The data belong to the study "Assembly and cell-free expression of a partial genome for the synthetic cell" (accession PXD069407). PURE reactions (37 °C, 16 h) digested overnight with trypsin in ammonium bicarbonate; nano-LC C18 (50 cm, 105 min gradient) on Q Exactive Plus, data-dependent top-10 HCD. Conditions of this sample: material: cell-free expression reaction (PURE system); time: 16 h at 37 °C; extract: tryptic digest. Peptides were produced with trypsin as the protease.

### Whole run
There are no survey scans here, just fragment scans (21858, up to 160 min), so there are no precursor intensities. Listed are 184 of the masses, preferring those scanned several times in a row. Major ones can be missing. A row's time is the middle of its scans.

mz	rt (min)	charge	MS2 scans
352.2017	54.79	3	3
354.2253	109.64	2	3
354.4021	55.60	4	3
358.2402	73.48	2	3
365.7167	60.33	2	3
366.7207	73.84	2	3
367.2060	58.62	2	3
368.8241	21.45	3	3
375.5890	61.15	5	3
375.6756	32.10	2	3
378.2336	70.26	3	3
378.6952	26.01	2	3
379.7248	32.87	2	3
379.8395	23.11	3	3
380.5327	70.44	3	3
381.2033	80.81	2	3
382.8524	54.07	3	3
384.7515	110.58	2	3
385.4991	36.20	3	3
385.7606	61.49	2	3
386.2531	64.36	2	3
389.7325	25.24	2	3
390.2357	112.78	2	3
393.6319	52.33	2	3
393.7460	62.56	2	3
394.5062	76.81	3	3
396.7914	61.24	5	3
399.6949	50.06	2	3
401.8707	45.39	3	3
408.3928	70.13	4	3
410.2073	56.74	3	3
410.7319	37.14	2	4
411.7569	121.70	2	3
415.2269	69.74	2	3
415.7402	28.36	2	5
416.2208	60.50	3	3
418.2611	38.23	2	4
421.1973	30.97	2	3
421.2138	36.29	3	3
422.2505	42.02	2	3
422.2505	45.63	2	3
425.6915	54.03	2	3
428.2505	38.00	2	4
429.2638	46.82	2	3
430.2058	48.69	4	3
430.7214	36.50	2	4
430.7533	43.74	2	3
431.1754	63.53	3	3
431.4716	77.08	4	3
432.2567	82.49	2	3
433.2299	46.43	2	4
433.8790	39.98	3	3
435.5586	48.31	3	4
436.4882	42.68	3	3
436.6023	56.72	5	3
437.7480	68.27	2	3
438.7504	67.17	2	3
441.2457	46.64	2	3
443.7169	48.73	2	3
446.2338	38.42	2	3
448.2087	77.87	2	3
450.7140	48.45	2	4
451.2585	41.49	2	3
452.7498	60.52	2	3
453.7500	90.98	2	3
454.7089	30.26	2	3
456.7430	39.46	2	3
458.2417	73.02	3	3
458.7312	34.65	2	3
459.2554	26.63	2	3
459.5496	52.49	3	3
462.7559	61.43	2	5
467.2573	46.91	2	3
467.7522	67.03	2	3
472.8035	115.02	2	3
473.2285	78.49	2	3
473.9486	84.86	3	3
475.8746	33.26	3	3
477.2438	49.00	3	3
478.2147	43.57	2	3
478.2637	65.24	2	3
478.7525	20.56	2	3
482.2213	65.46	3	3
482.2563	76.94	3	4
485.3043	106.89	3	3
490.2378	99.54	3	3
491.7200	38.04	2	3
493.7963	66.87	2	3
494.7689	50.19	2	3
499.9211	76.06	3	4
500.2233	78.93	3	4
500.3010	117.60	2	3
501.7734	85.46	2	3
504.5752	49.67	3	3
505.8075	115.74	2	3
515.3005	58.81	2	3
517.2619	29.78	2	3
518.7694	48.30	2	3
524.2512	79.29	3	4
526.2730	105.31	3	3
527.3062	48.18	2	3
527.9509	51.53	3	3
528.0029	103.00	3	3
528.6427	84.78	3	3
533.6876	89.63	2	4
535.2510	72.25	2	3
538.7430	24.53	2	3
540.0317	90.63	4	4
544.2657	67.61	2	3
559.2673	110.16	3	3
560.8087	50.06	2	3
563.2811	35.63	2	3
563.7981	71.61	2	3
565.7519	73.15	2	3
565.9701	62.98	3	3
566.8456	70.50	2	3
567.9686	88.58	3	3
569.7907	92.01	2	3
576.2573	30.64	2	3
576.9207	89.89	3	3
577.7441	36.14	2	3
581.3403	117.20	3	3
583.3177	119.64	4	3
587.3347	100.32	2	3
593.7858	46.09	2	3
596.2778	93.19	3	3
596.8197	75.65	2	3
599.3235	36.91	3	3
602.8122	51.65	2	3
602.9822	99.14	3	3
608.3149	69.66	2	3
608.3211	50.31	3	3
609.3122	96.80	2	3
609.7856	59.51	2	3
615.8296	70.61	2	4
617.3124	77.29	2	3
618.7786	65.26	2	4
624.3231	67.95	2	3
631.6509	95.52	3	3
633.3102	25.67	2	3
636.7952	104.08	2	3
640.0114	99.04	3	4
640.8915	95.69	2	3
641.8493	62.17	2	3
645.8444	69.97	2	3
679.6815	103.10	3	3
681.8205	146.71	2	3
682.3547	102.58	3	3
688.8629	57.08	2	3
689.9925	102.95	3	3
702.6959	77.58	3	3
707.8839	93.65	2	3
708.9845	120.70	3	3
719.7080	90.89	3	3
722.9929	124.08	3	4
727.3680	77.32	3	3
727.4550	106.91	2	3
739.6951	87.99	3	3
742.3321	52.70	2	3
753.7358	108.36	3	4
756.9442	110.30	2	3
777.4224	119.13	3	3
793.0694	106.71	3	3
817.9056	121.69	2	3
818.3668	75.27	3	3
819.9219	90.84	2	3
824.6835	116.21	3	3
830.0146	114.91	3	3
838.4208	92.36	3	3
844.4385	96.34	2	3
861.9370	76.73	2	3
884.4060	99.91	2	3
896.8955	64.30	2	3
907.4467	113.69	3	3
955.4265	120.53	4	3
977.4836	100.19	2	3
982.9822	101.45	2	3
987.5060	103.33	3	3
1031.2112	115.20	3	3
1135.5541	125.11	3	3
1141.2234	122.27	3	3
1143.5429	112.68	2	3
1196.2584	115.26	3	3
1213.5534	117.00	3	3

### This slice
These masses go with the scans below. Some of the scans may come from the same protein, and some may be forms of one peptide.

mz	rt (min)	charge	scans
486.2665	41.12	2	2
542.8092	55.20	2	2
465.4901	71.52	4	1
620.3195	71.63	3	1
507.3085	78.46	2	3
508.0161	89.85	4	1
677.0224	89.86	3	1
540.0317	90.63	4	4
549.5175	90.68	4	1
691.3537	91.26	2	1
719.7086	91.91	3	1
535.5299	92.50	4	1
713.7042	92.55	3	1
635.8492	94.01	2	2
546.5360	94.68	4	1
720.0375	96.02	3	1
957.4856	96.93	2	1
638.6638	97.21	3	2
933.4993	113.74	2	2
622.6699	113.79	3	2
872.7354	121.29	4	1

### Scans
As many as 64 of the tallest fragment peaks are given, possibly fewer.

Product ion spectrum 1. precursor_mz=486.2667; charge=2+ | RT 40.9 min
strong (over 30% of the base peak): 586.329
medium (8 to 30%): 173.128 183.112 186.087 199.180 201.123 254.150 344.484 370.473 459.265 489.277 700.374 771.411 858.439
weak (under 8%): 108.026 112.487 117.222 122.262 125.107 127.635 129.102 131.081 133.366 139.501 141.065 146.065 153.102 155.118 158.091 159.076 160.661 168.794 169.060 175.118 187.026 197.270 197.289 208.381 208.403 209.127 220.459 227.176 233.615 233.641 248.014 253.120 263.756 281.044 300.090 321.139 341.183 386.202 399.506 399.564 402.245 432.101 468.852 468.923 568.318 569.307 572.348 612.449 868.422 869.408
Call: LSANPSINR
Probability correct: 0.99
Lower-ranked matches: none close
Fragment ions:
mz,ion
175.118,y1+
402.245,y3+
489.277,y4+
586.329,y5+
700.374,y6+
771.411,y7+
858.439,y8+
201.123,b2+
386.202,b4+
158.091,y1-NH3+
568.318,y5-H2O+
569.307,y5-NH3+
183.112,b2-H2O+
254.150,b3-H2O+
173.128,a2+
131.081,int. SA-CO
141.065,int. SA-H2O
159.076,int. SA
186.087,int. AN

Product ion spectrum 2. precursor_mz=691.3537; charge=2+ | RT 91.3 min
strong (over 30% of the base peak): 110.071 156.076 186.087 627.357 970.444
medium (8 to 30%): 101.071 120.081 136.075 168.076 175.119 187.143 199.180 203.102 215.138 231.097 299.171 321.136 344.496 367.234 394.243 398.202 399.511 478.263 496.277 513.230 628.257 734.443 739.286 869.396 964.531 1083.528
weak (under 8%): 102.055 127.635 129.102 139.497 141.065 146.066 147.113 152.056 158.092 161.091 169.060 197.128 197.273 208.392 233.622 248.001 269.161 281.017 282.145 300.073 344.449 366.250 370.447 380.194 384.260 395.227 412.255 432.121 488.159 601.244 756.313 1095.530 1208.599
Call: QGLITLQDDELH
Probability correct: 0.99
Lower-ranked matches: none close
Fragment ions:
mz,ion
156.076,y1+
269.161,y2+
398.202,y3+
513.230,y4+
628.257,y5+
756.313,y6+
869.396,y7+
970.444,y8+
1083.528,y9+
186.087,b2+
299.171,b3+
412.255,b4+
380.194,y3-H2O+
739.286,y6-NH3+
168.076,b2-H2O+
169.060,b2-NH3+
282.145,b3-NH3+
394.243,b4-H2O+
395.227,b4-NH3+
496.277,b5-NH3+
1095.530,b10-H2O+
101.071,a1+
158.092,a2+
384.260,a4+
187.143,int. IT-CO
197.128,int. IT-H2O
215.138,int. IT
488.159,int. QDDE
102.055,imm E
110.071,imm H

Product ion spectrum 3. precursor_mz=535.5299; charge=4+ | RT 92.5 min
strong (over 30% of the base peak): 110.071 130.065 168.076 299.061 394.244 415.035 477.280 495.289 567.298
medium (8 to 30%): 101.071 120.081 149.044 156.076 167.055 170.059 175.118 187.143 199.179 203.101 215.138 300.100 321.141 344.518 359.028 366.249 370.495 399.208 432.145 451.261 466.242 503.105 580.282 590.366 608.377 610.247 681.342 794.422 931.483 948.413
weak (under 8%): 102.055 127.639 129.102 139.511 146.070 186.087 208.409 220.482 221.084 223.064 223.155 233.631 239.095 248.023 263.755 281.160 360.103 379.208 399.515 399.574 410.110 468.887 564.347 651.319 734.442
Call: QGLIT(-h2o)LQDDELHINPAHSR
Probability correct: 0.70
Lower-ranked matches: QGLITLQD(-h2o)DELHINPAHSR 0.10; QGLITLQDD(-h2o)ELHINPAHSR 0.10
Same sequence; the site is what is uncertain.
Fragment ions, assuming the first:
mz,ion
175.118,y1+
399.208,y3+
567.298,y5+
681.342,y6+
794.422,y7+
931.483,y8+
466.242,y8++
186.087,b2+
495.289,b5+
608.377,b6+
168.076,b2-H2O+
281.160,b3-H2O+
394.244,b4-H2O+
477.280,b5-H2O+
590.366,b6-H2O+
101.071,a1+
360.103,int. DDE
102.055,imm E
110.071,imm H

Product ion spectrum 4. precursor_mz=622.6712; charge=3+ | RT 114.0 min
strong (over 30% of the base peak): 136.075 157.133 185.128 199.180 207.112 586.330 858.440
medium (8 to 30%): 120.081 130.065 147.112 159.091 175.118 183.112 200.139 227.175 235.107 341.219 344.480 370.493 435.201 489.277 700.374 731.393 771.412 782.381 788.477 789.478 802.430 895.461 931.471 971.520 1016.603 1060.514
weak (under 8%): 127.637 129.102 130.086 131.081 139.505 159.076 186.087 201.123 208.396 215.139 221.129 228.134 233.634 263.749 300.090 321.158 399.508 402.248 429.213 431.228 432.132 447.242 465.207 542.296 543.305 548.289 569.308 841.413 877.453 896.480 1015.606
Compared with scan 1, the neutral mass is about 894.47 Da heavier. Recurring here: scan 1's y1+, y3+, y4+, y5+, y6+, y7+ and y8+.
Call: YAITFWLLSANPSINR
Probability correct: 0.99
Lower-ranked matches: none close
Fragment ions:
mz,ion
175.118,y1+
402.248,y3+
489.277,y4+
586.330,y5+
700.374,y6+
771.412,y7+
858.440,y8+
971.520,y9+
235.107,b2+
782.381,b6+
895.461,b7+
569.308,y5-NH3+
841.413,y8-NH3+
431.228,b4-H2O+
877.453,b7-H2O+
207.112,a2+
131.081,int. SA-CO
157.133,int. AI-CO
159.076,int. SA
183.112,int. LS-H2O
185.128,int. AI
186.087,int. AN
199.180,int. LL-CO
200.139,int. IN-CO
201.123,int. LS
215.139,int. IT
227.175,int. LL
228.134,int. IN
435.201,int. TFW
548.289,int. ITFW
120.081,imm F
136.075,imm Y
159.091,imm W

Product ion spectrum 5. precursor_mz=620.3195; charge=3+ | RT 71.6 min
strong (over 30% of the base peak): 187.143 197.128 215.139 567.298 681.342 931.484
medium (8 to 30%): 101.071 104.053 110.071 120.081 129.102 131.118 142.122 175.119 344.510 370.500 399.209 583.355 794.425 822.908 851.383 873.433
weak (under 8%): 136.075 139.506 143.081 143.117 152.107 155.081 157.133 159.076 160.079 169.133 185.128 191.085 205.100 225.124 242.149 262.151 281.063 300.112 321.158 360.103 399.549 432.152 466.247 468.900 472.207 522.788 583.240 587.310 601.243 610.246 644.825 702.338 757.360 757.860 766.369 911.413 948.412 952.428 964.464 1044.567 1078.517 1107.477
Call: ITLQDDELHINPAHSR
Probability correct: 0.99
Lower-ranked matches: none close
Fragment ions:
mz,ion
175.119,y1+
262.151,y2+
399.209,y3+
567.298,y5+
681.342,y6+
794.425,y7+
931.484,y8+
466.247,y8++
1044.567,y9+
522.788,y9++
587.310,y10++
644.825,y11++
702.338,y12++
766.369,y13++
822.908,y14++
873.433,y15++
215.139,b2+
757.360,y13-H2O++
757.860,y13-NH3++
197.128,b2-H2O+
187.143,a2+
242.149,int. LQ
360.103,int. DDE
472.207,int. LQDD
101.071,imm Q
110.071,imm H

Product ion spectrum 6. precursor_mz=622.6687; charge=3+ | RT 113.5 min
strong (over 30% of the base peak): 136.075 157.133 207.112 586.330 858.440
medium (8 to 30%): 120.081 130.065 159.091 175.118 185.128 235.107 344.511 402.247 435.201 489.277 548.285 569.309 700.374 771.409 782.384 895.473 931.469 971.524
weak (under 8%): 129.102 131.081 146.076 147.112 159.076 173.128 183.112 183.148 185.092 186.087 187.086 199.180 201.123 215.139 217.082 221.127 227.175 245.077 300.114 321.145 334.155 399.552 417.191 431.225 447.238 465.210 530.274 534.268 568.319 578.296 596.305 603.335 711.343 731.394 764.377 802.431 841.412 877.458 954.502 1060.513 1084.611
The same precursor as scan 4. Shared peaks include scan 4's y1+, y3+, y4+, y5+, y6+, y7+, y8+ and y9+.
Call: YAITFWLLSANPSINR
Probability correct: 0.99
Lower-ranked matches: none close
Fragment ions:
mz,ion
175.118,y1+
402.247,y3+
489.277,y4+
586.330,y5+
700.374,y6+
771.409,y7+
858.440,y8+
971.524,y9+
1084.611,y10+
235.107,b2+
596.305,b5+
782.384,b6+
895.473,b7+
568.319,y5-H2O+
569.309,y5-NH3+
841.412,y8-NH3+
954.502,y9-NH3+
431.225,b4-H2O+
578.296,b5-H2O+
764.377,b6-H2O+
877.458,b7-H2O+
207.112,a2+
131.081,int. SA-CO
159.076,int. SA
173.128,int. LS-CO
183.112,int. LS-H2O
185.092,int. PS
186.087,int. AN
199.180,int. LL-CO
201.123,int. LS
215.139,int. IT
227.175,int. LL
334.155,int. FW
417.191,int. TFW-H2O
435.201,int. TFW
447.238,int. FWL
548.285,int. ITFW
120.081,imm F
136.075,imm Y
159.091,imm W
Another precursor seems to contribute: ALEEAGAEVEVK, 2+, precursor 622.82. Ions: y1+ 147.112, b2+ 185.128, y5+ 603.335, y7+ 731.394, y8+ 802.431, y9+ 931.469, y10+ 1060.513

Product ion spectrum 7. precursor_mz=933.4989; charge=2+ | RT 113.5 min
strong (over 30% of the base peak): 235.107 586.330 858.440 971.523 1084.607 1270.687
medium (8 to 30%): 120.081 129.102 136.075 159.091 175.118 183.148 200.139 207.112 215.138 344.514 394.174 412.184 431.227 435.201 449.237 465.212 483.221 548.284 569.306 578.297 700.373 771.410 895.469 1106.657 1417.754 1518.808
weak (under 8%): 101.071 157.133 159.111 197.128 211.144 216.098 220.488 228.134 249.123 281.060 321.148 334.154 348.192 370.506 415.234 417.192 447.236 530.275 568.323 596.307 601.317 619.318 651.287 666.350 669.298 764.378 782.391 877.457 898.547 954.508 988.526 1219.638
Same neutral mass as scan 6, at another charge and at about the same time. Shared peaks include that scan's b7+, y1+, y5+, y6+, y7+, y8+, y9+ and y10+.
Call: YAITFWLLSANPSINR
Probability correct: 0.99
Lower-ranked matches: none close
Fragment ions:
mz,ion
175.118,y1+
586.330,y5+
700.373,y6+
771.410,y7+
858.440,y8+
971.523,y9+
1084.607,y10+
1270.687,y11+
1417.754,y12+
1518.808,y13+
235.107,b2+
348.192,b3+
449.237,b4+
596.307,b5+
782.391,b6+
895.469,b7+
568.323,y5-H2O+
569.306,y5-NH3+
431.227,b4-H2O+
578.297,b5-H2O+
764.378,b6-H2O+
877.457,b7-H2O+
207.112,a2+
197.128,int. IT-H2O
200.139,int. IN-CO
215.138,int. IT
228.134,int. IN
249.123,int. TF
334.154,int. FW
417.192,int. TFW-H2O
435.201,int. TFW
447.236,int. FWL
548.284,int. ITFW
120.081,imm F
136.075,imm Y
159.091,imm W

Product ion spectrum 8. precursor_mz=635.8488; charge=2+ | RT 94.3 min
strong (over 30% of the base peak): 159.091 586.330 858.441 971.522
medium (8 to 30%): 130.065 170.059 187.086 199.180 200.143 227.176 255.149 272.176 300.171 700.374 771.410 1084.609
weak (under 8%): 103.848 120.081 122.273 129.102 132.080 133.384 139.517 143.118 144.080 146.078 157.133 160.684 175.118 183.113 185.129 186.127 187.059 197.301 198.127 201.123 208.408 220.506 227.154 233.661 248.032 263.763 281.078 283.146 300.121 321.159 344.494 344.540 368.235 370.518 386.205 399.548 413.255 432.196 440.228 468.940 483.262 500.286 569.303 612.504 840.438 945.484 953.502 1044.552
Relative to scan 1, this peptide measures about 299.16 Da heavier. The peaks in common include scan 1's y1+, y5+, y6+, y7+ and y8+. Shifted by that mass: that scan's b2+ to 500.286 (b4+ here).
Call: WLLSANPSINR
Probability correct: 0.99
Lower-ranked matches: none close
Fragment ions:
mz,ion
175.118,y1+
586.330,y5+
700.374,y6+
771.410,y7+
386.205,y7++
858.441,y8+
971.522,y9+
1084.609,y10+
300.171,b2+
413.255,b3+
500.286,b4+
569.303,y5-NH3+
840.438,y8-H2O+
272.176,a2+
183.113,int. LS-H2O
199.180,int. LL-CO
201.123,int. LS
227.176,int. LL
159.091,imm W

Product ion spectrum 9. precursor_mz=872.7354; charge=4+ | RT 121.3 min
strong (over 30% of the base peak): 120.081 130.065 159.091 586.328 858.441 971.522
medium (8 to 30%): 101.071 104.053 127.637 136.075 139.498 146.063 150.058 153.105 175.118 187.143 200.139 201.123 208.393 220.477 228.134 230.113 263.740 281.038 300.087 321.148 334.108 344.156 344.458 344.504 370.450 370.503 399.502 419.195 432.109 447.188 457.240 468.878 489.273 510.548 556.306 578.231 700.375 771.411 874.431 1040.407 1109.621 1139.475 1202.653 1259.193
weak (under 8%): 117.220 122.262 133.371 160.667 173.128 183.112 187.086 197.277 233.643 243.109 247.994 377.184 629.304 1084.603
Compared with scan 4, the neutral mass is about 1621.92 Da heavier. The peaks in common include that scan's y1+, y4+, y5+, y6+, y7+, y8+ and y9+.
Call: TLQLLAAGARETLQRYAITFWLLSANPSINR
Probability correct: 0.90
Lower-ranked matches: none close
Fragment ions:
mz,ion
175.118,y1+
489.273,y4+
586.328,y5+
700.375,y6+
771.411,y7+
858.441,y8+
971.522,y9+
1084.603,y10+
1109.621,b20++
1202.653,b21++
1259.193,b22++
187.143,a2+
173.128,int. LS-CO
183.112,int. LS-H2O
200.139,int. IN-CO
201.123,int. LS
228.134,int. IN
101.071,imm Q
120.081,imm F
136.075,imm Y
159.091,imm W

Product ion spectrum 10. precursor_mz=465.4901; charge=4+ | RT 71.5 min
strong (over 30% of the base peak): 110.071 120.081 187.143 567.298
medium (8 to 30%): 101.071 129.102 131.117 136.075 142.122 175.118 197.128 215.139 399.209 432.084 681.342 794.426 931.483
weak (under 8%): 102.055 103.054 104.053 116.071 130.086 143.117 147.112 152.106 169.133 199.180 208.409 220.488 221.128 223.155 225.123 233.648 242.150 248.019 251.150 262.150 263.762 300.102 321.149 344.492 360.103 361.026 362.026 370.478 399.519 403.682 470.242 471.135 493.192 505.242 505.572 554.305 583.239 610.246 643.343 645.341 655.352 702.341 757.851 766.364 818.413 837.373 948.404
The same neutral mass as scan 5, at another charge and at about the same time. The peaks in common include that scan's y2+, y3+, y5+, y6+, y7+, y8+, y12++ and y13++.
Call: ITLQDDELHINPAHSR
Probability correct: 0.99
Lower-ranked matches: none close
Fragment ions:
mz,ion
175.118,y1+
262.150,y2+
399.209,y3+
470.242,y4+
567.298,y5+
681.342,y6+
794.426,y7+
931.483,y8+
702.341,y12++
766.364,y13++
215.139,b2+
757.851,y13-NH3++
197.128,b2-H2O+
187.143,a2+
223.155,int. LH-CO
242.150,int. LQ
251.150,int. LH
360.103,int. DDE
101.071,imm Q
102.055,imm E
110.071,imm H

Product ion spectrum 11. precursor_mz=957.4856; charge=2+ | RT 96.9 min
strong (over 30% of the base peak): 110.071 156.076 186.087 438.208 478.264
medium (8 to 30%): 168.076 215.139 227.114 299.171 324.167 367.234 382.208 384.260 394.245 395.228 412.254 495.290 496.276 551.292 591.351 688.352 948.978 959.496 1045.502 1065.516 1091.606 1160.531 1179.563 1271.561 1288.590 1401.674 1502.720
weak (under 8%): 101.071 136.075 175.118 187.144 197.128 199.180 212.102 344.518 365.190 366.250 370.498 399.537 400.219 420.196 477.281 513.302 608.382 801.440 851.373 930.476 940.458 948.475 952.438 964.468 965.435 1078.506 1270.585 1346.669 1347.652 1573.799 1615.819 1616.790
Relative to scan 2, the neutral mass is about 532.26 Da heavier. The peaks in common include that scan's b2+, b3+, b4+ and y1+. Moved by the same mass: scan 2's y2+ to 801.440 (y7+ here), y3+ to 930.476 (y8+ here), y4+ to 1045.502 (y9+ here), y5+ to 1160.531 (y10+ here), y6+ to 1288.590 (y11+ here).
Call: QGLITLQDDELHINPAH
Probability correct: 0.99
Lower-ranked matches: none close
Fragment ions:
mz,ion
156.076,y1+
227.114,y2+
324.167,y3+
438.208,y4+
551.292,y5+
688.352,y6+
801.440,y7+
930.476,y8+
1045.502,y9+
1160.531,y10+
1288.590,y11+
1401.674,y12+
1502.720,y13+
1615.819,y14+
186.087,b2+
299.171,b3+
412.254,b4+
513.302,b5+
420.196,y4-H2O+
1270.585,y11-H2O+
1271.561,y11-NH3+
168.076,b2-H2O+
394.245,b4-H2O+
395.228,b4-NH3+
495.290,b5-H2O+
496.276,b5-NH3+
608.382,b6-H2O+
1346.669,b12-NH3+
101.071,a1+
384.260,a4+
948.475,p-H2O++
948.978,p-NH3++
187.144,int. IT-CO
197.128,int. IT-H2O
212.102,int. NP
215.139,int. IT
365.190,int. HIN
110.071,imm H

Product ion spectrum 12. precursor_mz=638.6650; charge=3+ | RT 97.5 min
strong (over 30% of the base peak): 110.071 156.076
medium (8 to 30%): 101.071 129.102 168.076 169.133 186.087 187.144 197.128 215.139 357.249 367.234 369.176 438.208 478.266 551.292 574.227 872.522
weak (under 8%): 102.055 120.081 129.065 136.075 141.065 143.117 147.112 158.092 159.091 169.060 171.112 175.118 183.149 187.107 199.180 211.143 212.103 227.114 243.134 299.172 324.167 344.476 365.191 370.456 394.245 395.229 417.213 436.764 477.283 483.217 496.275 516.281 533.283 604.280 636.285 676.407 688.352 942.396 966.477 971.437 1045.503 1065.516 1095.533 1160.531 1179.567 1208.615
Same neutral mass as scan 11, in a different charge state. Recurring here: scan 11's y1+, y2+, y3+, y4+, y5+, y6+, y9+ and y10+.
Call: QGLITLQDDELHINPAH
Probability correct: 0.99
Lower-ranked matches: none close
Fragment ions:
mz,ion
156.076,y1+
227.114,y2+
324.167,y3+
438.208,y4+
551.292,y5+
688.352,y6+
1045.503,y9+
1160.531,y10+
186.087,b2+
299.172,b3+
636.285,y11-NH3++
168.076,b2-H2O+
169.060,b2-NH3+
394.245,b4-H2O+
395.229,b4-NH3+
496.275,b5-NH3+
1095.533,b10-H2O+
1208.615,b11-H2O+
101.071,a1+
158.092,a2+
143.117,int. GL-CO
171.112,int. GL
187.144,int. IT-CO
197.128,int. IT-H2O
212.103,int. NP
215.139,int. IT
243.134,int. EL
365.191,int. HIN
102.055,imm E
110.071,imm H

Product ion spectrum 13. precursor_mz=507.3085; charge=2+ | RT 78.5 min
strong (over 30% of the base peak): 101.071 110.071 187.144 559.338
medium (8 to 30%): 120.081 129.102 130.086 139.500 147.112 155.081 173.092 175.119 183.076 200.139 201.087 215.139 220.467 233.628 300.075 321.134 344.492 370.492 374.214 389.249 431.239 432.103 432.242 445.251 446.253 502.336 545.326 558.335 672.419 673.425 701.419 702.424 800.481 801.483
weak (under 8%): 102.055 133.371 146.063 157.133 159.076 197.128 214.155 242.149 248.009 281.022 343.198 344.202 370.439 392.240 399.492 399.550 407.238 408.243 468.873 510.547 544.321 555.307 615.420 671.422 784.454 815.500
Call: TLQLLAAGAR
Probability correct: 0.99
Lower-ranked matches: none close
Fragment ions:
mz,ion
175.119,y1+
374.214,y4+
445.251,y5+
558.335,y6+
671.422,y7+
215.139,b2+
343.198,b3+
197.128,b2-H2O+
187.144,a2+
101.071,imm Q

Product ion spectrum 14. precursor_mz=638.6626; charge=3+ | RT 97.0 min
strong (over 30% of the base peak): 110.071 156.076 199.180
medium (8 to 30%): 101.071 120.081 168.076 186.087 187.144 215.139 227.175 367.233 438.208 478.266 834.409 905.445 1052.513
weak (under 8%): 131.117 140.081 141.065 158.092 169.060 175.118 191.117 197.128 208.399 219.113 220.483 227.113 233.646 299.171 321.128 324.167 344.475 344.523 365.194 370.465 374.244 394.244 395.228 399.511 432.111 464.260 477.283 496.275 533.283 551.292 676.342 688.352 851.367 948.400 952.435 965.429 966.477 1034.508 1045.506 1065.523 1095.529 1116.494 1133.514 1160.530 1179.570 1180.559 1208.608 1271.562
Same precursor as scan 12. Shared peaks include that scan's y1+, y2+, y3+, y4+, y5+, y6+, y9+ and y10+.
Call: QGLITLQDDELHINPAH
Probability correct: 0.99
Lower-ranked matches: none close
Fragment ions:
mz,ion
156.076,y1+
227.113,y2+
324.167,y3+
438.208,y4+
551.292,y5+
688.352,y6+
1045.506,y9+
1160.530,y10+
186.087,b2+
299.171,b3+
1271.562,y11-NH3+
168.076,b2-H2O+
169.060,b2-NH3+
394.244,b4-H2O+
395.228,b4-NH3+
496.275,b5-NH3+
1095.529,b10-H2O+
1208.608,b11-H2O+
101.071,a1+
158.092,a2+
187.144,int. IT-CO
197.128,int. IT-H2O
199.180,int. LI-CO
215.139,int. IT
227.175,int. LI
365.194,int. HIN
110.071,imm H

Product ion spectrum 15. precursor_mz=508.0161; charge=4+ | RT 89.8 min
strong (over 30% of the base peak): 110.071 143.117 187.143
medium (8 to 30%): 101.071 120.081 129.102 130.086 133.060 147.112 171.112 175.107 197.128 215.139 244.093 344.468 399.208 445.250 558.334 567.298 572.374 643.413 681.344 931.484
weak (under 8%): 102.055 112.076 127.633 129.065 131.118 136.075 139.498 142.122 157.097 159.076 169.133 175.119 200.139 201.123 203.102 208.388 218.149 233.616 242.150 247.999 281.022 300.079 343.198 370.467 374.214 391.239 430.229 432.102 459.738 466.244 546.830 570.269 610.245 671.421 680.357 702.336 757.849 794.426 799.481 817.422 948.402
Compared with scan 5, the neutral mass is about 170.10 Da heavier. The peaks in common include scan 5's y1+, y3+, y5+, y6+, y7+, y8+, y8++ and y12++.
Call: GLITLQDDELHINPAHSR
Probability correct: 0.90
Lower-ranked matches: none close
Fragment ions:
mz,ion
175.119,y1+
399.208,y3+
567.298,y5+
681.344,y6+
794.426,y7+
931.484,y8+
466.244,y8++
702.336,y12++
171.112,b2+
757.849,y13-NH3++
143.117,a2+
343.198,int. TLQ
101.071,imm Q
102.055,imm E
110.071,imm H

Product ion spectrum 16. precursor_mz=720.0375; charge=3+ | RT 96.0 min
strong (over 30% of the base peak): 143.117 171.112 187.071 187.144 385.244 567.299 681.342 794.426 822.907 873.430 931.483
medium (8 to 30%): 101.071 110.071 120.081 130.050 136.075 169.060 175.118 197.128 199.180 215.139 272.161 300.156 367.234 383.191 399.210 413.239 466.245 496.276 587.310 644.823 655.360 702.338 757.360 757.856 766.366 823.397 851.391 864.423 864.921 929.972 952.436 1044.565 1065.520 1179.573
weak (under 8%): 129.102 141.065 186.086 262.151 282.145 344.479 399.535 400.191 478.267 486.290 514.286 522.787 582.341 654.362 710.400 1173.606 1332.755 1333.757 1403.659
Compared with scan 15, this peptide measures about 129.06 Da heavier. The peaks in common include scan 15's y1+, y3+, y5+, y6+, y7+, y8+, y8++ and y12++.
Call: Q(deam)GLITLQDDELHINPAHSR
Probability correct: 0.99
Lower-ranked matches: none close
Fragment ions:
mz,ion
175.118,y1+
262.151,y2+
399.210,y3+
567.299,y5+
681.342,y6+
794.426,y7+
931.483,y8+
466.245,y8++
1044.565,y9+
522.787,y9++
1173.606,y10+
587.310,y10++
644.823,y11++
1403.659,y12+
702.338,y12++
766.366,y13++
822.907,y14++
873.430,y15++
929.972,y16++
187.071,b2+
300.156,b3+
413.239,b4+
514.286,b5+
757.360,y13-H2O++
757.856,y13-NH3++
864.423,y15-H2O++
864.921,y15-NH3++
169.060,b2-H2O+
282.145,b3-H2O+
496.276,b5-H2O+
272.161,a3+
385.244,a4+
486.290,a5+
143.117,int. GL-CO
171.112,int. GL
187.144,int. IT-CO
197.128,int. IT-H2O
215.139,int. IT
101.071,imm Q
110.071,imm H

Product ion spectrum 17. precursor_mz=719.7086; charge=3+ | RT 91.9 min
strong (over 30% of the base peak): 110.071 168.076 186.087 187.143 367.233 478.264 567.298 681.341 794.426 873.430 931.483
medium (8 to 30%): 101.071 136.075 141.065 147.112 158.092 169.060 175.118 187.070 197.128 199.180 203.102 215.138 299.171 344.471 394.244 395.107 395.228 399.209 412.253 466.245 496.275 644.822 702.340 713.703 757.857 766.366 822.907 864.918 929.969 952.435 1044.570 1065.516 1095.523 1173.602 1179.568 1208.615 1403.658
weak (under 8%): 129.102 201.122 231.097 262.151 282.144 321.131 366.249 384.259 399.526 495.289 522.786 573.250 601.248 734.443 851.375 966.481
Against scan 16, the neutral mass is about 0.99 Da lighter. Recurring here: scan 16's y10+, y11++, y12+, y12++, y13++, y14++, y15++ and y16++. Shifted by that mass: scan 16's b2+ to 186.087, b3+ to 299.171, b4+ to 412.253.
Call: QGLITLQDDELHINPAHSR
Probability correct: 0.99
Lower-ranked matches: none close
Fragment ions:
mz,ion
175.118,y1+
262.151,y2+
399.209,y3+
567.298,y5+
681.341,y6+
794.426,y7+
931.483,y8+
466.245,y8++
1044.570,y9+
522.786,y9++
1173.602,y10+
644.822,y11++
1403.658,y12+
702.340,y12++
766.366,y13++
822.907,y14++
873.430,y15++
929.969,y16++
186.087,b2+
299.171,b3+
412.253,b4+
757.857,y13-NH3++
864.918,y15-NH3++
168.076,b2-H2O+
169.060,b2-NH3+
282.144,b3-NH3+
394.244,b4-H2O+
395.228,b4-NH3+
495.289,b5-H2O+
496.275,b5-NH3+
966.481,b9-H2O+
1095.523,b10-H2O+
1208.615,b11-H2O+
101.071,a1+
158.092,a2+
384.259,a4+
713.703,p-H2O+++
187.143,int. IT-CO
197.128,int. IT-H2O
215.138,int. IT
110.071,imm H

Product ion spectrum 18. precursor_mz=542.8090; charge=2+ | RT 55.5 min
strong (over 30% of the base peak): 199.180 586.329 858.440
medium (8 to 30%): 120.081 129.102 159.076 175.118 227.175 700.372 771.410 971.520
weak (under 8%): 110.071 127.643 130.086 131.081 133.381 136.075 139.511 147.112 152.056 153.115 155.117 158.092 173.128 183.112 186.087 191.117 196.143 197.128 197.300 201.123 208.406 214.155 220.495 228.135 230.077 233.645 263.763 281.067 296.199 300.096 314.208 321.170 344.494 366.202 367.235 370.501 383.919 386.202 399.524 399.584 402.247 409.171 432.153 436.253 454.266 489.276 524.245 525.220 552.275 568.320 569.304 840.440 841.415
Against scan 1, the neutral mass is about 113.08 Da heavier. Recurring here: that scan's y1+, y3+, y4+, y5+, y6+, y7+ and y8+. Shifted by that mass: that scan's b2+ to 314.208 (b3+ here).
Call: LLSANPSINR
Probability correct: 0.99
Lower-ranked matches: none close
Fragment ions:
mz,ion
175.118,y1+
402.247,y3+
489.276,y4+
586.329,y5+
700.372,y6+
771.410,y7+
386.202,y7++
858.440,y8+
971.520,y9+
227.175,b2+
314.208,b3+
158.092,y1-NH3+
568.320,y5-H2O+
569.304,y5-NH3+
840.440,y8-H2O+
841.415,y8-NH3+
296.199,b3-H2O+
367.235,b4-H2O+
199.180,a2+
131.081,int. SA-CO
159.076,int. SA
173.128,int. LS-CO
183.112,int. LS-H2O
186.087,int. AN
201.123,int. LS
228.135,int. IN

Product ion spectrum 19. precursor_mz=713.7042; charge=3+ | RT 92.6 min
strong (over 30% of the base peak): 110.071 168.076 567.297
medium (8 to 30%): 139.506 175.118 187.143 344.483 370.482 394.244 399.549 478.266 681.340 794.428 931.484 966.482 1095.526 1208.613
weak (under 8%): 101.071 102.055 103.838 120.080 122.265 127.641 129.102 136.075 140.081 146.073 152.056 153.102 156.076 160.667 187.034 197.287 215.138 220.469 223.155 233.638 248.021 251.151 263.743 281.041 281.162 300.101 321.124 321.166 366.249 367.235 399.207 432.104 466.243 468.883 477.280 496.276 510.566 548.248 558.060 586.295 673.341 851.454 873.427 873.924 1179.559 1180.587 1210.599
Call: QGLIT(-h2o)LQDDELHINPAHSR
Probability correct: 0.20
Lower-ranked matches: QGLITLQDD(-h2o)ELHINPAHSR 0.05
Same sequence; the site is what is uncertain.
Fragment ions, assuming the first:
mz,ion
175.118,y1+
399.207,y3+
567.297,y5+
681.340,y6+
794.428,y7+
931.484,y8+
466.243,y8++
851.454,b8+
966.482,b9+
1095.526,b10+
1208.613,b11+
673.341,b12++
168.076,b2-H2O+
281.162,b3-H2O+
394.244,b4-H2O+
477.280,b5-H2O+
478.266,b5-NH3+
101.071,a1+
223.155,int. LH-CO
251.151,int. LH
367.235,int. GLIT(-h2o)
102.055,imm E
110.071,imm H

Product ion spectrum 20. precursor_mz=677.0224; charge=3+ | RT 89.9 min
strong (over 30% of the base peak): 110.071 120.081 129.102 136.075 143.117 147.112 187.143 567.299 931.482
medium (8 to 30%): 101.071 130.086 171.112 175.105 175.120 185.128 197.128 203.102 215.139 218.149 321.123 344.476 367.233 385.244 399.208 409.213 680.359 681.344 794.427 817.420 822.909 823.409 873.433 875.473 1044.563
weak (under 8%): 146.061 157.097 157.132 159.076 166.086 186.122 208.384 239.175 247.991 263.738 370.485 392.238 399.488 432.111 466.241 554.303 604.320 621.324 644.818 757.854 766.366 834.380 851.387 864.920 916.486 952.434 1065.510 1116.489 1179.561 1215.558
The same neutral mass as scan 15, in a different charge state and at about the same time. The peaks in common include scan 15's b2+, y1+, y3+, y5+, y6+, y7+, y8+ and y8++.
Call: GLITLQDDELHINPAHSR
Probability correct: 0.99
Lower-ranked matches: none close
Fragment ions:
mz,ion
175.120,y1+
399.208,y3+
567.299,y5+
681.344,y6+
794.427,y7+
931.482,y8+
466.241,y8++
1044.563,y9+
644.818,y11++
766.366,y13++
822.909,y14++
873.433,y15++
171.112,b2+
385.244,b4+
757.854,y13-NH3++
864.920,y15-NH3++
367.233,b4-H2O+
143.117,a2+
187.143,int. IT-CO
197.128,int. IT-H2O
215.139,int. IT
101.071,imm Q
110.071,imm H
823.409,y14++ iso1

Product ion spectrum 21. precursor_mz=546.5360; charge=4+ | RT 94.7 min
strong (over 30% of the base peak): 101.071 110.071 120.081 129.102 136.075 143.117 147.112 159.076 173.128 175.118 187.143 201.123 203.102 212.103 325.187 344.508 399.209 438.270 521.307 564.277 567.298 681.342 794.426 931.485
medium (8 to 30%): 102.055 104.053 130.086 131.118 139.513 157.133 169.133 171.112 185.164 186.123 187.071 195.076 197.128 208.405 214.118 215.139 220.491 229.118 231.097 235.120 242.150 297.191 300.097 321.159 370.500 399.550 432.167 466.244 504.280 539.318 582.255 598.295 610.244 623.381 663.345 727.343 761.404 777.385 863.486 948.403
Compared with scan 17, this peptide measures about 26.01 Da heavier. Recurring here: scan 17's y1+, y3+, y5+, y6+, y7+, y8+ and y8++. Shifted by that mass: scan 17's b2+ to 212.103, b3+ to 325.187, b4+ to 438.270.
Call: (+26)-QGLITLQDDELHINPAHSR
Probability correct: 0.90
Lower-ranked matches: none close
Fragment ions:
mz,ion
175.118,y1+
399.209,y3+
567.298,y5+
681.342,y6+
794.426,y7+
931.485,y8+
466.244,y8++
212.103,b2+
325.187,b3+
438.270,b4+
539.318,b5+
195.076,b2-NH3+
521.307,b5-H2O+
297.191,a3+
101.071,imm Q
102.055,imm E
110.071,imm H

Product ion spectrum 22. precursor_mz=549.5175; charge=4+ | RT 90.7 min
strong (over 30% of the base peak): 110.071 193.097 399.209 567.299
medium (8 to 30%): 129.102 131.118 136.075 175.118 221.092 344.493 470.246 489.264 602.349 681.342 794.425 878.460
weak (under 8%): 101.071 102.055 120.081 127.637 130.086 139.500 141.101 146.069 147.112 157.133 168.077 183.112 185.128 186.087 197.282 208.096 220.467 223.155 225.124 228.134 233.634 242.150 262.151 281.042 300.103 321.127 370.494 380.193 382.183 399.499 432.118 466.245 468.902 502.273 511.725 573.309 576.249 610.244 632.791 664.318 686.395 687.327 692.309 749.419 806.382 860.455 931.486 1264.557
Against scan 17, the neutral mass is about 37.94 Da heavier. The peaks in common include that scan's y1+, y2+, y3+, y5+, y6+, y7+, y8+ and y8++.
Call: QGLITLQDDELHINPAHSR and a calcium ion in place of two protons (+37.947 Da), position not fixed by the fragments
Probability correct: 0.90
Lower-ranked matches: none close
Fragment ions:
mz,ion
175.118,y1+
262.151,y2+
399.209,y3+
470.246,y4+
567.299,y5+
681.342,y6+
794.425,y7+
931.486,y8+
466.245,y8++
186.087,b2+
382.183,y3-NH3+
664.318,y6-NH3+
168.077,b2-H2O+
692.309,b12-H2O++
101.071,a1+
228.134,int. IN
242.150,int. LQ
380.193,int. ELH
102.055,imm E
110.071,imm H

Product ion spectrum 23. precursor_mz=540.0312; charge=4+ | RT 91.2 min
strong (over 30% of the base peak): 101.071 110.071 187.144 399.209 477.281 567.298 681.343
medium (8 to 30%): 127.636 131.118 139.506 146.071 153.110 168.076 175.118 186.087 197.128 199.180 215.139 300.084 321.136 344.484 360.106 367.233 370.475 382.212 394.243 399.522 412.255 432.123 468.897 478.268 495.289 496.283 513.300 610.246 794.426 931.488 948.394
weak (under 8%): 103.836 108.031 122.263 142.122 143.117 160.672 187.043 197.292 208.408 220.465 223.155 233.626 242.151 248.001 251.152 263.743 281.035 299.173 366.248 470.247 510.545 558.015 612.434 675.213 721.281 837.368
Same neutral mass as scan 17, at another charge. Recurring here: scan 17's b3+, b4+, y1+, y3+, y5+, y6+, y7+ and y8+.
Call: QGLITLQDDELHINPAHSR
Probability correct: 0.99
Lower-ranked matches: none close
Fragment ions:
mz,ion
175.118,y1+
399.209,y3+
470.247,y4+
567.298,y5+
681.343,y6+
794.426,y7+
931.488,y8+
186.087,b2+
299.173,b3+
412.255,b4+
513.300,b5+
168.076,b2-H2O+
394.243,b4-H2O+
495.289,b5-H2O+
101.071,a1+
187.144,int. IT-CO
197.128,int. IT-H2O
215.139,int. IT
223.155,int. LH-CO
242.151,int. LQ
251.152,int. LH
360.106,int. DDE
110.071,imm H

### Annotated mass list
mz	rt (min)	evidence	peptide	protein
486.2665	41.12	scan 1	LSANPSINR	plsB
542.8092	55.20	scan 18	LLSANPSINR	plsB
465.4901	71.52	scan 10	ITLQDDELHINPAHSR	plsB
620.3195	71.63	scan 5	ITLQDDELHINPAHSR	plsB
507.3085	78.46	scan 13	TLQLLAAGAR	plsB
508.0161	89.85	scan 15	GLITLQDDELHINPAHSR	plsB
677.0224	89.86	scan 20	GLITLQDDELHINPAHSR	plsB
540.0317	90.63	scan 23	QGLITLQDDELHINPAHSR	plsB
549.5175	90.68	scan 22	QGLITLQDDELHINPAHSR, carrying a calcium ion in place of two protons (+37.947 Da) at an undetermined site	plsB
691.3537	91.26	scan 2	QGLITLQDDELH	plsB
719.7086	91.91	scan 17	QGLITLQDDELHINPAHSR	plsB
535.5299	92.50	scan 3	QGLIT(-h2o)LQDDELHINPAHSR (site uncertain)	plsB
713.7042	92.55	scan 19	QGLIT(-h2o)LQDDELHINPAHSR (only a guess)	plsB, if the peptide is right
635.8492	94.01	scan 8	WLLSANPSINR	plsB
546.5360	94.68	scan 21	(+26)-QGLITLQDDELHINPAHSR	plsB
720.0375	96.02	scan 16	Q(deam)GLITLQDDELHINPAHSR	plsB
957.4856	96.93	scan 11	QGLITLQDDELHINPAH	plsB
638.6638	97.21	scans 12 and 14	QGLITLQDDELHINPAH	plsB
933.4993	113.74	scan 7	YAITFWLLSANPSINR	plsB
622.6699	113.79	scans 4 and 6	YAITFWLLSANPSINR	plsB
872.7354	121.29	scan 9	TLQLLAAGARETLQRYAITFWLLSANPSINR	plsB

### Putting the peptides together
- Scans 1, 2, 3, 4, 5, 6, 7, 8, 9, 10, 11, 12, 13, 14, 15, 16, 17, 18, 20, 21, 22 and 23: 11 peptides of Glycerol-3-phosphate acyltransferase (plsB, P0A7A7, Escherichia coli). These scans cover residues 676-725 of its 807 residues. Scan 19 may belong here too.